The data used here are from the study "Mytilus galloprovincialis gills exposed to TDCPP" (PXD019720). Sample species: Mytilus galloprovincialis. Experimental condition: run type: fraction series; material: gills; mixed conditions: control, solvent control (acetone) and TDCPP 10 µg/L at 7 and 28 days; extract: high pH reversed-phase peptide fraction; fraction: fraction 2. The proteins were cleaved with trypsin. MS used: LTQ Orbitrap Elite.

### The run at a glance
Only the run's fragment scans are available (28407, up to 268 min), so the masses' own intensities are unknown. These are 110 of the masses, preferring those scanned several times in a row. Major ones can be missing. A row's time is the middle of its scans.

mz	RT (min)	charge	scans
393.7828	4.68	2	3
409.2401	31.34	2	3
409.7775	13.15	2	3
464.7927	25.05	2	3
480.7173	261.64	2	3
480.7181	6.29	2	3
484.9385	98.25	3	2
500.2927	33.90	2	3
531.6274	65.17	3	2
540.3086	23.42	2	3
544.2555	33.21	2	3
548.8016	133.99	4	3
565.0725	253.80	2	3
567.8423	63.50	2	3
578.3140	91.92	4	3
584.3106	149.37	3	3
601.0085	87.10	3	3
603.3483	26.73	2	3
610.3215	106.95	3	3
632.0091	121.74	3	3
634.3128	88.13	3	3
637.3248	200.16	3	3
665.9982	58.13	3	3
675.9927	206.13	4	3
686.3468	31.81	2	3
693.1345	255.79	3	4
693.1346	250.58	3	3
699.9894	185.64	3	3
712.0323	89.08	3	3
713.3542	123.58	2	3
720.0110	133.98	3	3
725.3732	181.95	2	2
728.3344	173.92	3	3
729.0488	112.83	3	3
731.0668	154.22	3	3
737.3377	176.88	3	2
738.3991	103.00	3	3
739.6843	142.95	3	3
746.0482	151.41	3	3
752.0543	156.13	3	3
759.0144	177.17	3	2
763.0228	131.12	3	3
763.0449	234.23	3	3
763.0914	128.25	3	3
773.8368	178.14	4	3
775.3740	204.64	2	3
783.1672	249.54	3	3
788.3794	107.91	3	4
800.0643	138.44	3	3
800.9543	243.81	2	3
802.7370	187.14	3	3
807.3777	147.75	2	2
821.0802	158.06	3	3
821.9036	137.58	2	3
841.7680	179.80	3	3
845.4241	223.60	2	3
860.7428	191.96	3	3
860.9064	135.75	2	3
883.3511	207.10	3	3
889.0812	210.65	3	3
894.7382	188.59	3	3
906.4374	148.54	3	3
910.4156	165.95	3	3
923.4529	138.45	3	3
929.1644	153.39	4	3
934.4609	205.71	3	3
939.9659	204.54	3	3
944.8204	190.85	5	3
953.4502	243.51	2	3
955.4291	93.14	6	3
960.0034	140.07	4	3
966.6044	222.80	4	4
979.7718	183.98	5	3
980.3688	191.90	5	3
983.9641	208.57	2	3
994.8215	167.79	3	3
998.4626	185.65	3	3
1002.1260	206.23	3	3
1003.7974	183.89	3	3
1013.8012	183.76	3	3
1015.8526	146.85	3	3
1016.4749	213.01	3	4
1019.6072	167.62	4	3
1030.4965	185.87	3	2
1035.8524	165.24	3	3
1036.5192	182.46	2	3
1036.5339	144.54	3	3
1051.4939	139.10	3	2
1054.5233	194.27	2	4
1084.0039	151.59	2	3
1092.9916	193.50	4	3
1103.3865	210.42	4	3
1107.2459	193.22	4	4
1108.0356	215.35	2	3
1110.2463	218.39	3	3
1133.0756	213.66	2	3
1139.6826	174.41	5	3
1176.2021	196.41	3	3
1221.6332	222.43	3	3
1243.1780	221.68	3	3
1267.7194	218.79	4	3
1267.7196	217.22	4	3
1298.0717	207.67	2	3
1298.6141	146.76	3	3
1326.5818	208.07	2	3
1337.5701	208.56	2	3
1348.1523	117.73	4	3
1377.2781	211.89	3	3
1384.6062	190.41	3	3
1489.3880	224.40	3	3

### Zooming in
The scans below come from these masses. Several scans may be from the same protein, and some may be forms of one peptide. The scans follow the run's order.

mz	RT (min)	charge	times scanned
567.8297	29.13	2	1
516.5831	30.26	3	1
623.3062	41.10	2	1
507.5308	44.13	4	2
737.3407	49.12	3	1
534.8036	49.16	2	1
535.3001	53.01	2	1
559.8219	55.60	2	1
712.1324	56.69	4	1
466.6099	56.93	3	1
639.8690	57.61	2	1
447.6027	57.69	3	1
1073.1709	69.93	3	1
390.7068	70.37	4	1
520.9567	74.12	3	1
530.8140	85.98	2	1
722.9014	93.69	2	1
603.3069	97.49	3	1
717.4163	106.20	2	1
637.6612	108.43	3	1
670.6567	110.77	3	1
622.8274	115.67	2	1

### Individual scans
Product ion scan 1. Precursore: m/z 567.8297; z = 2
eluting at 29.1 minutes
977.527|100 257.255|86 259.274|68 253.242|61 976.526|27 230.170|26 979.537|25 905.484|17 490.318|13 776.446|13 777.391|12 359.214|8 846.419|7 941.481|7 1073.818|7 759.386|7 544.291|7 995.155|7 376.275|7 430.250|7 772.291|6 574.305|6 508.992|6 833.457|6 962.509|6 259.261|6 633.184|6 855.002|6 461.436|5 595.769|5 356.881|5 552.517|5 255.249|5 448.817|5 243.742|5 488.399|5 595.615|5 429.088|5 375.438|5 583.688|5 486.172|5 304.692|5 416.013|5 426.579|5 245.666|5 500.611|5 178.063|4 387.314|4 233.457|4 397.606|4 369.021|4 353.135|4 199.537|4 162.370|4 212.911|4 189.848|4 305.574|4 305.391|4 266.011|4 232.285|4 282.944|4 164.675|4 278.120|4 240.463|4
Peak assignments: none made
Top hit: unknown

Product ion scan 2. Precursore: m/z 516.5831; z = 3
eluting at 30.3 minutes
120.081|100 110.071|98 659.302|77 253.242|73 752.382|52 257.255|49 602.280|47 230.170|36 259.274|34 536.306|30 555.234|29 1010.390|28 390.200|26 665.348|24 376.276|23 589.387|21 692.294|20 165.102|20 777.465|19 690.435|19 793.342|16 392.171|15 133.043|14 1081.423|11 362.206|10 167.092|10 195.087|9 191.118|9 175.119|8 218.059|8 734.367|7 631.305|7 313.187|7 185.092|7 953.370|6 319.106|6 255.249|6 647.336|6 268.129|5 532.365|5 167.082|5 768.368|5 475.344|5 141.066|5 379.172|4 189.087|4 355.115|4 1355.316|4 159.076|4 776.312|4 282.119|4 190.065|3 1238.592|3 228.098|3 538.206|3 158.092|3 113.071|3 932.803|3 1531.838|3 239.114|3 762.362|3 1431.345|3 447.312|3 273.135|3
Peak assignments:
* 376.276 = y1 +K[TMT6plex]
* 536.306 = y2 +C[Carbamidomethyl]
* 665.348 = y3 +E
* 752.382 = y4 +S
* 390.200 = b1 +[TMT6plex]-C[Carbamidomethyl]
* 602.280 = b3 +PD
* 659.302 = b4 +G
* 647.336 = y3-H2O
* 734.367 = y4-H2O
* 362.206 = a1
* 631.305 = a4
* 282.119 = int. GHS
* 110.071 = imm. H
* 133.043 = imm. C(cam)
* 230.170 = tag ion
Top hit: [TMT6plex]-C[Carbamidomethyl]PDGHSEC[Carbamidomethyl]K[TMT6plex] - almost certain, 99%
Protein: Granulins domain-containing protein (MGAL_10B073416, A0A8B6EV71)

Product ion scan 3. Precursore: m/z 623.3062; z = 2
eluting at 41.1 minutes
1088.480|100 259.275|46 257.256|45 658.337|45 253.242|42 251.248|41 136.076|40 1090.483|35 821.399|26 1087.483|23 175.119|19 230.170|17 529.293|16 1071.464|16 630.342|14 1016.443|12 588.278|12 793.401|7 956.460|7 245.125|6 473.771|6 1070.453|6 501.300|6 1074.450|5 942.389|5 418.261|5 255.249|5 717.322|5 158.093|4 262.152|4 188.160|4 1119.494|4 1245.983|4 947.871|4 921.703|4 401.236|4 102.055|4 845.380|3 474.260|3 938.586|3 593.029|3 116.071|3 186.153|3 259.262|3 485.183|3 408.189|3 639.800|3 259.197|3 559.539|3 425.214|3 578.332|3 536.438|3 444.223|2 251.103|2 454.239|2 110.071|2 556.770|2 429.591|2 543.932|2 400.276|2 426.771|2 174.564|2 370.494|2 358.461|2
Peak assignments:
* 175.119 = y1 +R
* 262.152 = y2 +S
* 425.214 = y3 +Y
* 588.278 = y4 +Y
* 717.322 = y5 +E
* 845.380 = y6 +Q
* 401.236 = b2 +[TMT6plex]-GN
* 529.293 = b3 +Q
* 658.337 = b4 +E
* 821.399 = b5 +Y
* 158.093 = y1-NH3
* 245.125 = y2-NH3
* 408.189 = y3-NH3
* 942.389 = y7-NH3
* 259.197 = a1
* 501.300 = a3
* 630.342 = a4
* 793.401 = a5
* 102.055 = imm. E
* 136.076 = imm. Y
* 230.170 = tag ion
Top hit: [TMT6plex]-GNQEYYSR - almost certain, 99%
Protein: Tight junction protein 1 (MGAL_10B072246, A0A8B6EJM4)

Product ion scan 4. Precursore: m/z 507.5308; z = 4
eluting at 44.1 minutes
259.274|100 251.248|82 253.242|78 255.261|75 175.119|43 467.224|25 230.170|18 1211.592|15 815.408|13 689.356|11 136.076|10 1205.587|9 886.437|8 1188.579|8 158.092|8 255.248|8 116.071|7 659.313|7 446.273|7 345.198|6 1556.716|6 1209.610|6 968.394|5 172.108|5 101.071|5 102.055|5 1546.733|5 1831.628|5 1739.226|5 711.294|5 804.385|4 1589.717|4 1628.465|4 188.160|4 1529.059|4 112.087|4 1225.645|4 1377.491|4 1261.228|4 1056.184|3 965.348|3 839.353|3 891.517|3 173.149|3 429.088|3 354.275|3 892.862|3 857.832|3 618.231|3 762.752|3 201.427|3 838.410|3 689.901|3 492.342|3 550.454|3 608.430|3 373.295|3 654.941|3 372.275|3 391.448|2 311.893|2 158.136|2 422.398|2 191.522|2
Peak assignments:
* 175.119 = y1 +R
* 467.224 = y3 +YE
* 711.294 = y5 +ED
* 839.353 = y6 +Q
* 968.394 = y7 +E
* 345.198 = b1 +[TMT6plex]-D
* 158.092 = y1-NH3
* 101.071 = imm. Q
* 102.055 = imm. E
* 112.087 = imm. R-NH3
* 136.076 = imm. Y
* 230.170 = tag ion
Top hit: [TMT6plex]-DK[TMT6plex]K[TMT6plex]EQEDYER - almost certain, 98%
Protein: RIB43A-like with coiled-coils protein 2 (MGAL_10B031858, A0A8B6FBZ7)

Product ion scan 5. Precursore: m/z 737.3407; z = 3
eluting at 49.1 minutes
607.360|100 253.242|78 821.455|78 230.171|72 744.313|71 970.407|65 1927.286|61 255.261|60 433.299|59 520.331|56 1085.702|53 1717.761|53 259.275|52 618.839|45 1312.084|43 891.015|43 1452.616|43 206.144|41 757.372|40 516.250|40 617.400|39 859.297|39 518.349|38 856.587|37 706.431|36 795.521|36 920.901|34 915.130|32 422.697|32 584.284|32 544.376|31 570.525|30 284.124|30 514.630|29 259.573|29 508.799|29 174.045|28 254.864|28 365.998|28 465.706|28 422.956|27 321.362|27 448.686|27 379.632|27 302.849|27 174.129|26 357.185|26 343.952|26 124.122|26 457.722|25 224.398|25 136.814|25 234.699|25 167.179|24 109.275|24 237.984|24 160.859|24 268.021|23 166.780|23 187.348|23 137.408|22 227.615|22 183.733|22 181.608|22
Peak assignments:
* 433.299 = y2 +GK[TMT6plex]
* 520.331 = y3 +S
* 607.360 = y4 +S
* 706.431 = y5 +V
* 821.455 = y6 +D
* 584.284 = b2 +[TMT6plex]-H[Carbamidomethyl]C[Carbamidomethyl]
* 744.313 = b3 +C[Carbamidomethyl]
* 970.407 = b5 +PE
* 284.124 = int. PEG
* 230.171 = tag ion
Top hit: [TMT6plex]-H[Carbamidomethyl]C[Carbamidomethyl]C[Carbamidomethyl]PEGTTC[Carbamidomethyl]DVSSGK[TMT6plex] - highly likely, 90%
Protein: Granulins domain-containing protein (MGAL_10B073416, A0A8B6EV71)

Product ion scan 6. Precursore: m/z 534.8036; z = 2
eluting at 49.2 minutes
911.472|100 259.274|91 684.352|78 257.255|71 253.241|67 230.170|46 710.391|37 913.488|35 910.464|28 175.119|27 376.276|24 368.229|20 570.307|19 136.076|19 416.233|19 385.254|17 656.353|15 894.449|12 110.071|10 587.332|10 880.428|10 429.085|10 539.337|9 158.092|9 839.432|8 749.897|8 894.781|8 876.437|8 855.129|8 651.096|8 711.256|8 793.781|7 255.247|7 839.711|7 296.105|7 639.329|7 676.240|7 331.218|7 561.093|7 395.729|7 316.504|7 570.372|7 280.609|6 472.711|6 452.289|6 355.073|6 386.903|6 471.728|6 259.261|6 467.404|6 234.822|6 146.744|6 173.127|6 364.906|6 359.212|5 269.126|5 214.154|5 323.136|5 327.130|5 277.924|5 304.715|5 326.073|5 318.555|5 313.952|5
Peak assignments:
* 175.119 = y1 +R
* 385.254 = y3 +PI
* 710.391 = y7
* 359.212 = b1 +[TMT6plex]-E
* 416.233 = b2 +G
* 570.307 = b4 +PG
* 684.352 = b5 +N
* 158.092 = y1-NH3
* 368.229 = y3-NH3
* 331.218 = a1
* 656.353 = a5
* 269.126 = int. PGN
* 230.170 = tag ion
Top hit: [TMT6plex]-EGPGNPIR - about even, 40%
Protein: Ubiquitin carboxyl-terminal hydrolase 7 (MGAL_10B065698, A0A8B6CAT0), if the peptide is right

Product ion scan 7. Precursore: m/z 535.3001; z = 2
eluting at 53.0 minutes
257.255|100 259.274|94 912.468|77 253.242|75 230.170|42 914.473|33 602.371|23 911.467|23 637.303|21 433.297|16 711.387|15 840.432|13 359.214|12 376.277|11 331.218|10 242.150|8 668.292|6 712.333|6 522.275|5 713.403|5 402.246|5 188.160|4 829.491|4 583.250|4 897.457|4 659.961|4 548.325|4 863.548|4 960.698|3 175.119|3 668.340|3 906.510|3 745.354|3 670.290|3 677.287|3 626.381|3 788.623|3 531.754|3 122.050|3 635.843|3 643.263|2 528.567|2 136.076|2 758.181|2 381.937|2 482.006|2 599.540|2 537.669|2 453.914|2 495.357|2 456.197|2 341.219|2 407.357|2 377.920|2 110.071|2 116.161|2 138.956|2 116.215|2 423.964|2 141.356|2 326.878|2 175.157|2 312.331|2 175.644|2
Peak assignments: none made
Top hit: no peptide assigned

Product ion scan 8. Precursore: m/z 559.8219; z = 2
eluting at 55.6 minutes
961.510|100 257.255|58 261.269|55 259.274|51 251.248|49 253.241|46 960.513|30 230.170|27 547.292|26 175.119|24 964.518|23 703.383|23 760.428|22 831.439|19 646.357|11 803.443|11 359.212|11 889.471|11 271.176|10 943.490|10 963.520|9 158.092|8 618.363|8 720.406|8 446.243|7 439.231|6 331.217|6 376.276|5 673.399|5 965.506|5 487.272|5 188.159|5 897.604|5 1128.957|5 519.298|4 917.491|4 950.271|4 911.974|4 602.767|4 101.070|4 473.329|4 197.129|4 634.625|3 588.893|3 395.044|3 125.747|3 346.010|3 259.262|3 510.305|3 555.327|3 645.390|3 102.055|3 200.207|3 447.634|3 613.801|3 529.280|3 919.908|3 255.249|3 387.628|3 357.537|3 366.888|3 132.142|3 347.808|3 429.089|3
Peak assignments:
* 175.119 = y1 +R
* 673.399 = y6
* 760.428 = y7 +S
* 359.212 = b1 +[TMT6plex]-E
* 446.243 = b2 +S
* 547.292 = b3 +T
* 646.357 = b4 +V
* 703.383 = b5 +G
* 831.439 = b6 +Q
* 158.092 = y1-NH3
* 271.176 = y2-NH3
* 555.327 = y5-NH3
* 529.280 = b3-H2O
* 331.217 = a1
* 519.298 = a3
* 618.363 = a4
* 803.443 = a6
* 101.070 = imm. Q
* 102.055 = imm. E
* 230.170 = tag ion
Top hit: [TMT6plex]-ESTVGQLR - almost certain, 99%
Protein: EF-hand domain-containing protein (MGAL_10B074860, A0A8B6GHU1)

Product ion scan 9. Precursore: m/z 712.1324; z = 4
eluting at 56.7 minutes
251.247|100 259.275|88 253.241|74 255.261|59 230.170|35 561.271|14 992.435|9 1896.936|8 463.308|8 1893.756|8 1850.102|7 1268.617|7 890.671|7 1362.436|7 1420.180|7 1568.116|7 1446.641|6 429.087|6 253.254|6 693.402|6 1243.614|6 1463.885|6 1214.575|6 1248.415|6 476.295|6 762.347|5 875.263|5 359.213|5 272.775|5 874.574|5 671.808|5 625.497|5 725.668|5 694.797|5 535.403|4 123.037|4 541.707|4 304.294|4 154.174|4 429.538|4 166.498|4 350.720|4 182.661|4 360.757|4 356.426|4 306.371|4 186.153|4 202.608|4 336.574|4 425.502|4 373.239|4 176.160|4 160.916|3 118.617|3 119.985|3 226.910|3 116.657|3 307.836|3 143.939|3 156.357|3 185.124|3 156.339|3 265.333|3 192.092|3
Peak assignments:
* 463.308 = y2 +SK[TMT6plex]
* 693.402 = y4 +TE
* 359.213 = b1 +[TMT6plex]-E
* 561.271 = b3 +SD
* 762.347 = b5 +SN
* 992.435 = b7 +TE
* 230.170 = tag ion
Top hit: [TMT6plex]-ESDSNTESK[TMT6plex]EETK[TMT6plex]TESK[TMT6plex] - highly likely, 85%
Protein: Peroxin-19 (MGAL_10B046529, A0A8B6H8H9)

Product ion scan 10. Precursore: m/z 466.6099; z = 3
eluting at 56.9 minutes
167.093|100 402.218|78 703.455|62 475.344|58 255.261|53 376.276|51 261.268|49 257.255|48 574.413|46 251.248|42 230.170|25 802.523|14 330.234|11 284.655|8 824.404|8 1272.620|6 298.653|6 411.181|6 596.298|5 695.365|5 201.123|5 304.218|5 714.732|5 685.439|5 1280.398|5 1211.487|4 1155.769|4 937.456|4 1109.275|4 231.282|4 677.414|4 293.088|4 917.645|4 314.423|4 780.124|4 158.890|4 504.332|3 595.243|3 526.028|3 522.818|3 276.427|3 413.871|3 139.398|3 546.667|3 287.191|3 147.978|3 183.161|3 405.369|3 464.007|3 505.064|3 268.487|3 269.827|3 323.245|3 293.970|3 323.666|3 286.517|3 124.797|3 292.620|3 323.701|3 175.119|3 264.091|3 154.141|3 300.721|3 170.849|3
Peak assignments:
* 376.276 = y1 +K[TMT6plex]
* 475.344 = y2 +V
* 574.413 = y3 +V
* 703.455 = y4 +E
* 802.523 = y5 +V
* 287.191 = b1 +[TMT6plex]-G
* 402.218 = b2 +D
* 596.298 = b3 +H[Carbamidomethyl]
* 298.653 = b3^2
* 695.365 = b4 +V
* 824.404 = b5 +E
* 685.439 = y4-H2O
* 230.170 = tag ion
Top hit: [TMT6plex]-GDH[Carbamidomethyl]VEVVK[TMT6plex] - highly likely, 90%
Protein: Putative C1q domain containing protein MgC1q6 (MgC1q6, F0V443)

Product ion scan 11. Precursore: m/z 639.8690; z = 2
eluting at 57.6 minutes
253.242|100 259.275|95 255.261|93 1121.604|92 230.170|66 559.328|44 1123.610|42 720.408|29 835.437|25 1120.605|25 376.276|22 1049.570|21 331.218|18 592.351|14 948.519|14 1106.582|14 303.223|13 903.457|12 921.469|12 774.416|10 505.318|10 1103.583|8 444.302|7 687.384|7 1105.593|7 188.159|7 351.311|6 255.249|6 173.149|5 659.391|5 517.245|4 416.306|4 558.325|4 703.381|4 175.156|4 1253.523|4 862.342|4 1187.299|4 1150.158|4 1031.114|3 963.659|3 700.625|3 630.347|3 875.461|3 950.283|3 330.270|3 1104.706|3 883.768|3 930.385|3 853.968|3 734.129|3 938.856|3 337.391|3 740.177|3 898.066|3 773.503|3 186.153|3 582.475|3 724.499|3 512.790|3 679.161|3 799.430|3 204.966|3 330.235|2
Peak assignments:
* 376.276 = y1 +K[TMT6plex]
* 505.318 = y2 +E
* 592.351 = y3 +S
* 720.408 = y4 +Q
* 835.437 = y5 +D
* 948.519 = y6 +I
* 331.218 = b1 +[TMT6plex]-T
* 444.302 = b2 +I
* 559.328 = b3 +D
* 687.384 = b4 +Q
* 774.416 = b5 +S
* 903.457 = b6 +E
* 703.381 = y4-NH3
* 303.223 = a1
* 416.306 = a2
* 659.391 = a4
* 875.461 = a6
* 230.170 = tag ion
Top hit: [TMT6plex]-TIDQSEK[TMT6plex] - almost certain, 99%
Protein: Tektin (MGAL_10B089700, A0A8B6FPY5)

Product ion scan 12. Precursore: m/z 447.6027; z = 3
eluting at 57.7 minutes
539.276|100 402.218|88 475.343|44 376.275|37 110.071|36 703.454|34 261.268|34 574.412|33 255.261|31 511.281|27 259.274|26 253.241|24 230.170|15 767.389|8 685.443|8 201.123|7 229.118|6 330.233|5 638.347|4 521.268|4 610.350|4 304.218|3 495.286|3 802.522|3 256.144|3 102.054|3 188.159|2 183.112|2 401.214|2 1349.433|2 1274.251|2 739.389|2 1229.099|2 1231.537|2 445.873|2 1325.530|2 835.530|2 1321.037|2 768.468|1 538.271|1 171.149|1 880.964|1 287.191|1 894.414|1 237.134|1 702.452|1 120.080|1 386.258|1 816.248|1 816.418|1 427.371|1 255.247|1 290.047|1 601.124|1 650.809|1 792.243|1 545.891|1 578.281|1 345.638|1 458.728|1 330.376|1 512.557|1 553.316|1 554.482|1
Relative to scan 10, the neutral mass is about 57.02 Da lighter. Recurring here: that scan's b1, b2, y1, y2, y3, y4 and y5. Shifted by that mass: scan 10's b3 to 539.276, b4 to 638.347, b5 to 767.389.
Peak assignments:
* 376.275 = y1 +K[TMT6plex]
* 475.343 = y2 +V
* 574.412 = y3 +V
* 703.454 = y4 +E
* 802.522 = y5 +V
* 287.191 = b1 +[TMT6plex]-G
* 402.218 = b2 +D
* 539.276 = b3 +H
* 638.347 = b4 +V
* 767.389 = b5 +E
* 685.443 = y4-H2O
* 521.268 = b3-H2O
* 511.281 = a3
* 610.350 = a4
* 739.389 = a5
* 201.123 = int. VE-CO
* 229.118 = int. VE
* 237.134 = int. HV
* 102.054 = imm. E
* 110.071 = imm. H
* 230.170 = tag ion
Top hit: [TMT6plex]-GDHVEVVK[TMT6plex] - almost certain, 99%
Protein: Putative C1q domain containing protein MgC1q6 (MgC1q6, F0V443)

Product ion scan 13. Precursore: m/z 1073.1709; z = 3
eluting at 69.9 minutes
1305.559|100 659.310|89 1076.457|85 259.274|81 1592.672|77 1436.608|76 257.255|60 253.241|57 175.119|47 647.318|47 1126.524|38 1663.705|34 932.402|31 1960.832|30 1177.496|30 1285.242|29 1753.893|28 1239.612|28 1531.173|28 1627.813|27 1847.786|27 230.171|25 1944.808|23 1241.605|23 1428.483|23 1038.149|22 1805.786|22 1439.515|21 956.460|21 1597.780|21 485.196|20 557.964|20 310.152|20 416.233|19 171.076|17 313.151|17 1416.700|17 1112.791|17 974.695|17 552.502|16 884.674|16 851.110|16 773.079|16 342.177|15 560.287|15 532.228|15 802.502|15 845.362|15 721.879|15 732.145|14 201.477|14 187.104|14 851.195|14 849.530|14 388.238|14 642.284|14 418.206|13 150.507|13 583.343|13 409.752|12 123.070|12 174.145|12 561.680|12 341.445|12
Peak assignments:
* 175.119 = y1 +R
* 418.206 = y4 +AGD
* 659.310 = y7 +P[Oxidation]GA
* 845.362 = y9 +GE
* 932.402 = y10 +S
* 1076.457 = y12 +GS
* 1177.496 = y13 +T
* 1305.559 = y15 +GA
* 1436.608 = y16 +M
* 1592.672 = y18 +GV
* 1663.705 = y19 +A
* 416.233 = b2 +[TMT6plex]-GE
* 560.287 = b4 +SG
* 647.318 = b5 +S
* 642.284 = y7-NH3
* 1944.808 = y22-NH3
* 956.460 = b8-NH3
* 1126.524 = b10-NH3
* 1239.612 = b11-NH3
* 388.238 = a2
* 171.076 = int. P[Oxidation]G
* 313.151 = int. P[Oxidation]GAA
* 485.196 = int. P[Oxidation]GAAGD
* 230.171 = tag ion
Top hit: [TMT6plex]-GESGSP[Oxidation]GRP[Oxidation]GLP[Oxidation]GQAGVMGATGSSGEP[Oxidation]GAAGDR - about even, 40%
Protein: Collagen, type V/XI/XXIV/XXVII, alpha (MGAL_10B040765, A0A8B6G747), if the peptide is right

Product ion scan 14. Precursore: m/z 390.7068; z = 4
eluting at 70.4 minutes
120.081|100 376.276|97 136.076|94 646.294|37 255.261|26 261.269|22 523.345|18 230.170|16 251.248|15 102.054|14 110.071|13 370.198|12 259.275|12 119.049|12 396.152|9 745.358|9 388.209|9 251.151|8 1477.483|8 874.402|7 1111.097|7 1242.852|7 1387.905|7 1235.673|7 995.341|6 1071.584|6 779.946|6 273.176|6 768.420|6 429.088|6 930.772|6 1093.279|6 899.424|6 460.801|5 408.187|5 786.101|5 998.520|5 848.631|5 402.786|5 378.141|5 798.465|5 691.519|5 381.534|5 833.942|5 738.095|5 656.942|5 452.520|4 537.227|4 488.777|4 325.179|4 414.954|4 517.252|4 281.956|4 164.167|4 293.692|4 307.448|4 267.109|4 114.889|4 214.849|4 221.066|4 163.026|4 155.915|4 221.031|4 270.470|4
Peak assignments:
* 376.276 = y1 +K[TMT6plex]
* 523.345 = y2 +F
* 251.151 = b2 +HL
* 388.209 = b3 +H
* 517.252 = b4 +E
* 646.294 = b5 +E
* 745.358 = b6 +V
* 874.402 = b7 +E
* 370.198 = b3-H2O
* 267.109 = int. HE
* 378.141 = int. HEE-H2O
* 396.152 = int. HEE
* 102.054 = imm. E
* 110.071 = imm. H
* 120.081 = imm. F
* 136.076 = imm. Y
* 230.170 = tag ion
Top hit: HLHEEVEYFK[TMT6plex] - almost certain, 99%
Protein: Putative C1q domain containing protein MgC1q6 (MgC1q6, F0V443)

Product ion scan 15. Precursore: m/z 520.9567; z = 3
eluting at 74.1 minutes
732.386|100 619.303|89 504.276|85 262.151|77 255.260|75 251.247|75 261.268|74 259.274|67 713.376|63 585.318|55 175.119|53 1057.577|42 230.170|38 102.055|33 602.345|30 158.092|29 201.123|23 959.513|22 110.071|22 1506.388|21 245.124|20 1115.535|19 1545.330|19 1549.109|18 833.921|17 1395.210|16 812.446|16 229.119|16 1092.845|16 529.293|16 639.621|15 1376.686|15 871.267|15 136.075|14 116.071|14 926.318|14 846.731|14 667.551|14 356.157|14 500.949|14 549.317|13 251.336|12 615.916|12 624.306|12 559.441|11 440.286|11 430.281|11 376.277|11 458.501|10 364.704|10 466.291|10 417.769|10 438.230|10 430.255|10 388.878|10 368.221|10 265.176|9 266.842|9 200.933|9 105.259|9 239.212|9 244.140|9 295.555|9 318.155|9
Peak assignments:
* 175.119 = y1 +R
* 262.151 = y2 +S
* 504.276 = y4 +LE
* 619.303 = y5 +D
* 732.386 = y6 +I
* 959.513 = y8 +QV
* 602.345 = b3 +[TMT6plex]-TRD
* 1057.577 = b7
* 529.293 = b7^2
* 158.092 = y1-NH3
* 244.140 = y2-H2O
* 245.124 = y2-NH3
* 585.318 = b3-NH3
* 713.376 = b4-NH3
* 812.446 = b5-NH3
* 201.123 = int. ID-CO
* 229.119 = int. ID
* 102.055 = imm. E
* 230.170 = tag ion
Top hit: [TMT6plex]-TRDQVIDLESR - almost certain, 99%
Protein: Dynein heavy chain, axonemal (MGAL_10B063050, A0A8B6DPS1)

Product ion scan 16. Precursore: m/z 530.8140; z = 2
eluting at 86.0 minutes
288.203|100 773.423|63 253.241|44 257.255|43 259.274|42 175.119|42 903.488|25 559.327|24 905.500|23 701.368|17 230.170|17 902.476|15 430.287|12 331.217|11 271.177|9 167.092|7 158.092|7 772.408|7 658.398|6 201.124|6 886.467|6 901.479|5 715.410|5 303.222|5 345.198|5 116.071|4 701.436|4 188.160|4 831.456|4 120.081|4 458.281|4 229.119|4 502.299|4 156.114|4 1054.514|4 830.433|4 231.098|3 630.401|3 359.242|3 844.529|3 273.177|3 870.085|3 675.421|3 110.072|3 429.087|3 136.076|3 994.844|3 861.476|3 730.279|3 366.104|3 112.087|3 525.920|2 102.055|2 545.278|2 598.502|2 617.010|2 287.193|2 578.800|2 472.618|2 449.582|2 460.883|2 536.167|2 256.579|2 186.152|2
Peak assignments:
* 175.119 = y1 +R
* 288.203 = y2 +I
* 502.299 = y4 +VD
* 331.217 = b1 +[TMT6plex]-T
* 430.287 = b2 +V
* 559.327 = b3 +E
* 658.398 = b4 +V
* 773.423 = b5 +D
* 158.092 = y1-NH3
* 271.177 = y2-NH3
* 303.222 = a1
* 630.401 = a4
* 201.124 = int. VE-CO
* 229.119 = int. VE
* 102.055 = imm. E
* 112.087 = imm. R-NH3
* 230.170 = tag ion
Top hit: [TMT6plex]-TVEVDIR - more likely than not, 75%
Protein: CS domain-containing protein (MGAL_10B004793, A0A8B6DIV7), if the peptide is right

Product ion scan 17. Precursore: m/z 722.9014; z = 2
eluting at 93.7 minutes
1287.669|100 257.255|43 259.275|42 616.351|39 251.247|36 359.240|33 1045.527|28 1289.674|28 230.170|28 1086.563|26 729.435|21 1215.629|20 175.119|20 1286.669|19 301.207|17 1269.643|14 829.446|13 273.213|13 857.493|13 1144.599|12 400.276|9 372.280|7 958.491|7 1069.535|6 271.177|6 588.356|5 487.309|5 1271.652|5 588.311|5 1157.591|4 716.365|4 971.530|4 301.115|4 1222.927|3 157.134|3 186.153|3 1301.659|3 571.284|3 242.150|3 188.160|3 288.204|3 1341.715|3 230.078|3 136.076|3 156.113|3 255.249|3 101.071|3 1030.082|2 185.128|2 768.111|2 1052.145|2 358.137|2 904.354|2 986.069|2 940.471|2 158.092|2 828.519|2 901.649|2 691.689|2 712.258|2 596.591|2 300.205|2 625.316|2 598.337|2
Peak assignments:
* 175.119 = y1 +R
* 288.204 = y2 +I
* 359.240 = y3 +A
* 588.311 = y5 +ND
* 716.365 = y6 +Q
* 829.446 = y7 +L
* 958.491 = y8 +E
* 1045.527 = y9 +S
* 1144.599 = y10 +V
* 301.207 = b1 +[TMT6plex]-A
* 400.276 = b2 +V
* 487.309 = b3 +S
* 616.351 = b4 +E
* 729.435 = b5 +L
* 857.493 = b6 +Q
* 971.530 = b7 +N
* 1086.563 = b8 +D
* 1157.591 = b9 +A
* 158.092 = y1-NH3
* 271.177 = y2-NH3
* 571.284 = y5-NH3
* 598.337 = b4-H2O
* 1069.535 = b8-NH3
* 273.213 = a1
* 372.280 = a2
* 588.356 = a4
* 157.134 = int. AI-CO
* 185.128 = int. AI
* 230.078 = int. ND
* 242.150 = int. LQ
* 301.115 = int. NDA
* 358.137 = int. QND
* 101.071 = imm. Q
* 230.170 = tag ion
Top hit: [TMT6plex]-AVSELQNDAIR - almost certain, 99%
Protein: a variant or close relative of Dynein heavy chain, axonemal (MGAL_10B063050, A0A8B6DPS1)

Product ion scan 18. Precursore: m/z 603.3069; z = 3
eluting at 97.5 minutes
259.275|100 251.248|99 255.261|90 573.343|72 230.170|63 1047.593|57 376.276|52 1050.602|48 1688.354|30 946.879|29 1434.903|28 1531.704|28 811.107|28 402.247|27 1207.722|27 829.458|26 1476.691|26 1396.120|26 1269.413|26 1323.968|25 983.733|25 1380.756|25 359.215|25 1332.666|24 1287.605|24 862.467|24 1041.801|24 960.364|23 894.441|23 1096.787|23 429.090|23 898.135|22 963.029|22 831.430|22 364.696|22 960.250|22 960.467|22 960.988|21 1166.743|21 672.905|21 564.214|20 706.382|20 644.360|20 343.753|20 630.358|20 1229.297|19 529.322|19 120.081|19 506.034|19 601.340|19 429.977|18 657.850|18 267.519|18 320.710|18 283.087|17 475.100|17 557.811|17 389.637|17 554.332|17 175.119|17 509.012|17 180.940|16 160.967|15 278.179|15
Peak assignments:
* 175.119 = y1 +R
* 402.247 = y3 +NL
* 630.358 = y5 +ID
* 831.430 = y7 +SN
* 960.467 = y8 +E
* 359.215 = b1 +[TMT6plex]-E
* 573.343 = b3 +IT
* 230.170 = tag ion
Top hit: [TMT6plex]-EITQM[Oxidation]ESNIDNLR - highly likely, 90%
Protein: Tektin (MGAL_10B089700, A0A8B6FPY5)

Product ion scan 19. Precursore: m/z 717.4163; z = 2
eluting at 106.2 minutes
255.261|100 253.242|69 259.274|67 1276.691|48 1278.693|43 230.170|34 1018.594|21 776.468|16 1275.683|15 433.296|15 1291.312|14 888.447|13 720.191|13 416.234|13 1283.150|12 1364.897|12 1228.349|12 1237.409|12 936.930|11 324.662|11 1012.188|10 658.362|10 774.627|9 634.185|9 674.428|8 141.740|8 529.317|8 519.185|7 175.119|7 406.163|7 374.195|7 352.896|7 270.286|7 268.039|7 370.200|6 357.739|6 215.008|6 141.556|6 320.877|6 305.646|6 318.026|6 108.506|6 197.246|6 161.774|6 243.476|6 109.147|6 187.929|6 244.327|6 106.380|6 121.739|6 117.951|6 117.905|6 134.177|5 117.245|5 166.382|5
Peak assignments:
* 433.296 = y2 +GK[TMT6plex]
* 776.468 = y5 +ETI
* 1018.594 = y7 +LE
* 416.234 = b2 +[TMT6plex]-GE
* 529.317 = b3 +L
* 658.362 = b4 +E
* 888.447 = b6 +ET
* 230.170 = tag ion
Top hit: [TMT6plex]-GELEETIGK[TMT6plex] - highly likely, 90%
Protein: Dynein heavy chain, axonemal (MGAL_10B063050, A0A8B6DPS1)

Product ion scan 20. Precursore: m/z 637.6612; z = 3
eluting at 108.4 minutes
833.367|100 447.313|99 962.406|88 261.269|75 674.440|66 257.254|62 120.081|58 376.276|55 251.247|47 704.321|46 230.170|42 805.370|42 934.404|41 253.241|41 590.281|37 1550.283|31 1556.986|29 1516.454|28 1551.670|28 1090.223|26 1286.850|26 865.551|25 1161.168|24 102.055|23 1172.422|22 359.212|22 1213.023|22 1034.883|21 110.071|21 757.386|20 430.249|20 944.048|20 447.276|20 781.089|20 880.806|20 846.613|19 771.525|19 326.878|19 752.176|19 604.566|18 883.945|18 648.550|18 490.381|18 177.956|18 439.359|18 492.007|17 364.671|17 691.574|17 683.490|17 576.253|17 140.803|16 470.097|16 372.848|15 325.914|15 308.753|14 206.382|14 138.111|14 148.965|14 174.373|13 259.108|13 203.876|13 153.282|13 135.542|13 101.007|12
Peak assignments:
* 376.276 = y1 +K[TMT6plex]
* 447.313 = y2 +A
* 674.440 = y4 +NL
* 359.212 = b1 +[TMT6plex]-E
* 430.249 = b2 +A
* 590.281 = b3 +C[Carbamidomethyl]
* 704.321 = b4 +N
* 833.367 = b5 +E
* 962.406 = b6 +E
* 805.370 = a5
* 102.055 = imm. E
* 120.081 = imm. F
* 230.170 = tag ion
Top hit: [TMT6plex]-EAC[Carbamidomethyl]NEEFQNLAK[TMT6plex] - almost certain, 99%
Protein: EF-hand domain-containing protein (MGAL_10B074860, A0A8B6GHU1)

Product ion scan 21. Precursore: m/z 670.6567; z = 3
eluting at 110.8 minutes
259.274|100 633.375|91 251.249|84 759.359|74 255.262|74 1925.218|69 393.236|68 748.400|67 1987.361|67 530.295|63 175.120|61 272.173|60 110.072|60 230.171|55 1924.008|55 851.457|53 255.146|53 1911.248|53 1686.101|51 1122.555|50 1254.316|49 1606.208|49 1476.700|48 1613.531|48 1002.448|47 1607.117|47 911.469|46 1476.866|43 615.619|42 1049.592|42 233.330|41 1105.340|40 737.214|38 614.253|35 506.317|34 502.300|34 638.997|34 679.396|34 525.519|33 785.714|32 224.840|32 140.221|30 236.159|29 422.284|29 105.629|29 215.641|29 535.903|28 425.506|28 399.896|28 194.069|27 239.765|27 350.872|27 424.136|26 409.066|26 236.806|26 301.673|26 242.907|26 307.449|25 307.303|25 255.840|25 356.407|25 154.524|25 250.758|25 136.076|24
Peak assignments:
* 175.120 = y1 +R
* 272.173 = y2 +P
* 633.375 = y5 +YVV
* 748.400 = y6 +D
* 911.469 = y7 +Y
* 1122.555 = y9 +NP
* 393.236 = b1 +[TMT6plex]-Y
* 530.295 = b2 +H
* 759.359 = b4 +ND
* 1002.448 = b6 +EN
* 255.146 = y2-NH3
* 502.300 = a2
* 110.072 = imm. H
* 136.076 = imm. Y
* 230.171 = tag ion
Top hit: [TMT6plex]-YHNDENPYDYVVPR - almost certain, 99%
Protein: Tight junction protein 1 (MGAL_10B072246, A0A8B6EJM4)

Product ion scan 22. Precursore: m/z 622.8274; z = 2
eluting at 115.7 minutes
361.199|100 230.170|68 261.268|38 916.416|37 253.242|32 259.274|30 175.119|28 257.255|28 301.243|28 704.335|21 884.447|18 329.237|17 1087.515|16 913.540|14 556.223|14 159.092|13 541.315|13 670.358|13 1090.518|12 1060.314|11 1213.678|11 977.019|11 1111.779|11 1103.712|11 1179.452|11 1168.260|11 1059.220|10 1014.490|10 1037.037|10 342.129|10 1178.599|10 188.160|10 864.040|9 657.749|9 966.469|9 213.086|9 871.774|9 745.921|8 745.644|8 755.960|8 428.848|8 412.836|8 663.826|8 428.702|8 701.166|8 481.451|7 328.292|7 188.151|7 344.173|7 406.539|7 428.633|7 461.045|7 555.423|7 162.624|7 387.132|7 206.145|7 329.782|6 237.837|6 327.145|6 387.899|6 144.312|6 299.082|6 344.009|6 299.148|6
Peak assignments:
* 175.119 = y1 +R
* 361.199 = y2 +W
* 704.335 = y5 +EVD
* 916.416 = y7 +PD
* 329.237 = b1 +[TMT6plex]-V
* 541.315 = b3 +PD
* 670.358 = b4 +E
* 884.447 = b6 +VD
* 344.173 = y2-NH3
* 301.243 = a1
* 342.129 = int. PDE
* 556.223 = int. PDEVD
* 159.092 = imm. W
* 230.170 = tag ion
Top hit: [TMT6plex]-VPDEVDWR - about even, 60%
Protein: Cathepsin L (MGAL_10B014472, A0A8B6EK66), if the peptide is right

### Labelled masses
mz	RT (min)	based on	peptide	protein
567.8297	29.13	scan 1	unassigned	-
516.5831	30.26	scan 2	[TMT6plex]-C[Carbamidomethyl]PDGHSEC[Carbamidomethyl]K[TMT6plex]	Granulins domain-containing protein (A0A8B6EV71)
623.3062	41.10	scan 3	[TMT6plex]-GNQEYYSR	Tight junction protein 1 (A0A8B6EJM4)
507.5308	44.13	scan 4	[TMT6plex]-DK[TMT6plex]K[TMT6plex]EQEDYER	RIB43A-like with coiled-coils protein 2 (A0A8B6FBZ7)
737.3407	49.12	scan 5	[TMT6plex]-H[Carbamidomethyl]C[Carbamidomethyl]C[Carbamidomethyl]PEGTTC[Carbamidomethyl]DVSSGK[TMT6plex]	Granulins domain-containing protein (A0A8B6EV71)
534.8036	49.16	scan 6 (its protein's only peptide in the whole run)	[TMT6plex]-EGPGNPIR (only a guess)	Ubiquitin carboxyl-terminal hydrolase 7 (A0A8B6CAT0), if the peptide is right (rests on one peptide)
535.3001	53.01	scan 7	unassigned	-
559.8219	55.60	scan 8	[TMT6plex]-ESTVGQLR	EF-hand domain-containing protein (A0A8B6GHU1)
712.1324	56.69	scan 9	[TMT6plex]-ESDSNTESK[TMT6plex]EETK[TMT6plex]TESK[TMT6plex]	Peroxin-19 (A0A8B6H8H9)
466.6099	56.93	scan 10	[TMT6plex]-GDH[Carbamidomethyl]VEVVK[TMT6plex]	MgC1q6
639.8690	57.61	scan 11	[TMT6plex]-TIDQSEK[TMT6plex]	Tektin (A0A8B6FPY5)
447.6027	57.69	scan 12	[TMT6plex]-GDHVEVVK[TMT6plex]	MgC1q6
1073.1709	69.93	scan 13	[TMT6plex]-GESGSP[Oxidation]GRP[Oxidation]GLP[Oxidation]GQAGVMGATGSSGEP[Oxidation]GAAGDR (only a guess)	Collagen, type V/XI/XXIV/XXVII, alpha (A0A8B6G747), if the peptide is right
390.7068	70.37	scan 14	HLHEEVEYFK[TMT6plex]	MgC1q6
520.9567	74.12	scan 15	[TMT6plex]-TRDQVIDLESR	Dynein heavy chain, axonemal (A0A8B6DPS1)
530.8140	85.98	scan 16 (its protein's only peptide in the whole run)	[TMT6plex]-TVEVDIR (uncertain)	CS domain-containing protein (A0A8B6DIV7), if the peptide is right (rests on one peptide)
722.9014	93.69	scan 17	[TMT6plex]-AVSELQNDAIR	a variant or close relative of Dynein heavy chain, axonemal (A0A8B6DPS1)
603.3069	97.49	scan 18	[TMT6plex]-EITQM[Oxidation]ESNIDNLR	Tektin (A0A8B6FPY5)
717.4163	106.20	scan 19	[TMT6plex]-GELEETIGK[TMT6plex]	Dynein heavy chain, axonemal (A0A8B6DPS1)
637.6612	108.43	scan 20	[TMT6plex]-EAC[Carbamidomethyl]NEEFQNLAK[TMT6plex]	EF-hand domain-containing protein (A0A8B6GHU1)
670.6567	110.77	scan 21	[TMT6plex]-YHNDENPYDYVVPR	Tight junction protein 1 (A0A8B6EJM4)
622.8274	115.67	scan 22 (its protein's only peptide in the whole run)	[TMT6plex]-VPDEVDWR (uncertain)	Cathepsin L (A0A8B6EK66), if the peptide is right (rests on one peptide)

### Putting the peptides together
- Scans 2 and 5: 2 peptides of Granulins domain-containing protein (MGAL_10B073416, A0A8B6EV71). These scans cover residues 406-420 and 669-677 of its 1026 residues.
- Scans 3 and 21: 2 peptides of Tight junction protein 1 (MGAL_10B072246, A0A8B6EJM4). These scans cover residues 586-599 and 658-665 of its 877 residues.
- Scans 8 and 20: 2 peptides of EF-hand domain-containing protein (MGAL_10B074860, A0A8B6GHU1). These scans cover residues 4-15 and 45-52 of its 558 residues.
- Scans 10, 12 and 14: 2 peptides of Putative C1q domain containing protein MgC1q6 (MgC1q6, F0V443). These scans cover residues 90-99 and 201-208 of its 231 residues.
- Scans 11 and 18: 2 peptides of Tektin (MGAL_10B089700, A0A8B6FPY5). These scans cover residues 195-201 and 330-342 of its 449 residues.
- Scans 15, 17 and 19: 3 peptides of Dynein heavy chain, axonemal (MGAL_10B063050, A0A8B6DPS1) or of its close relatives.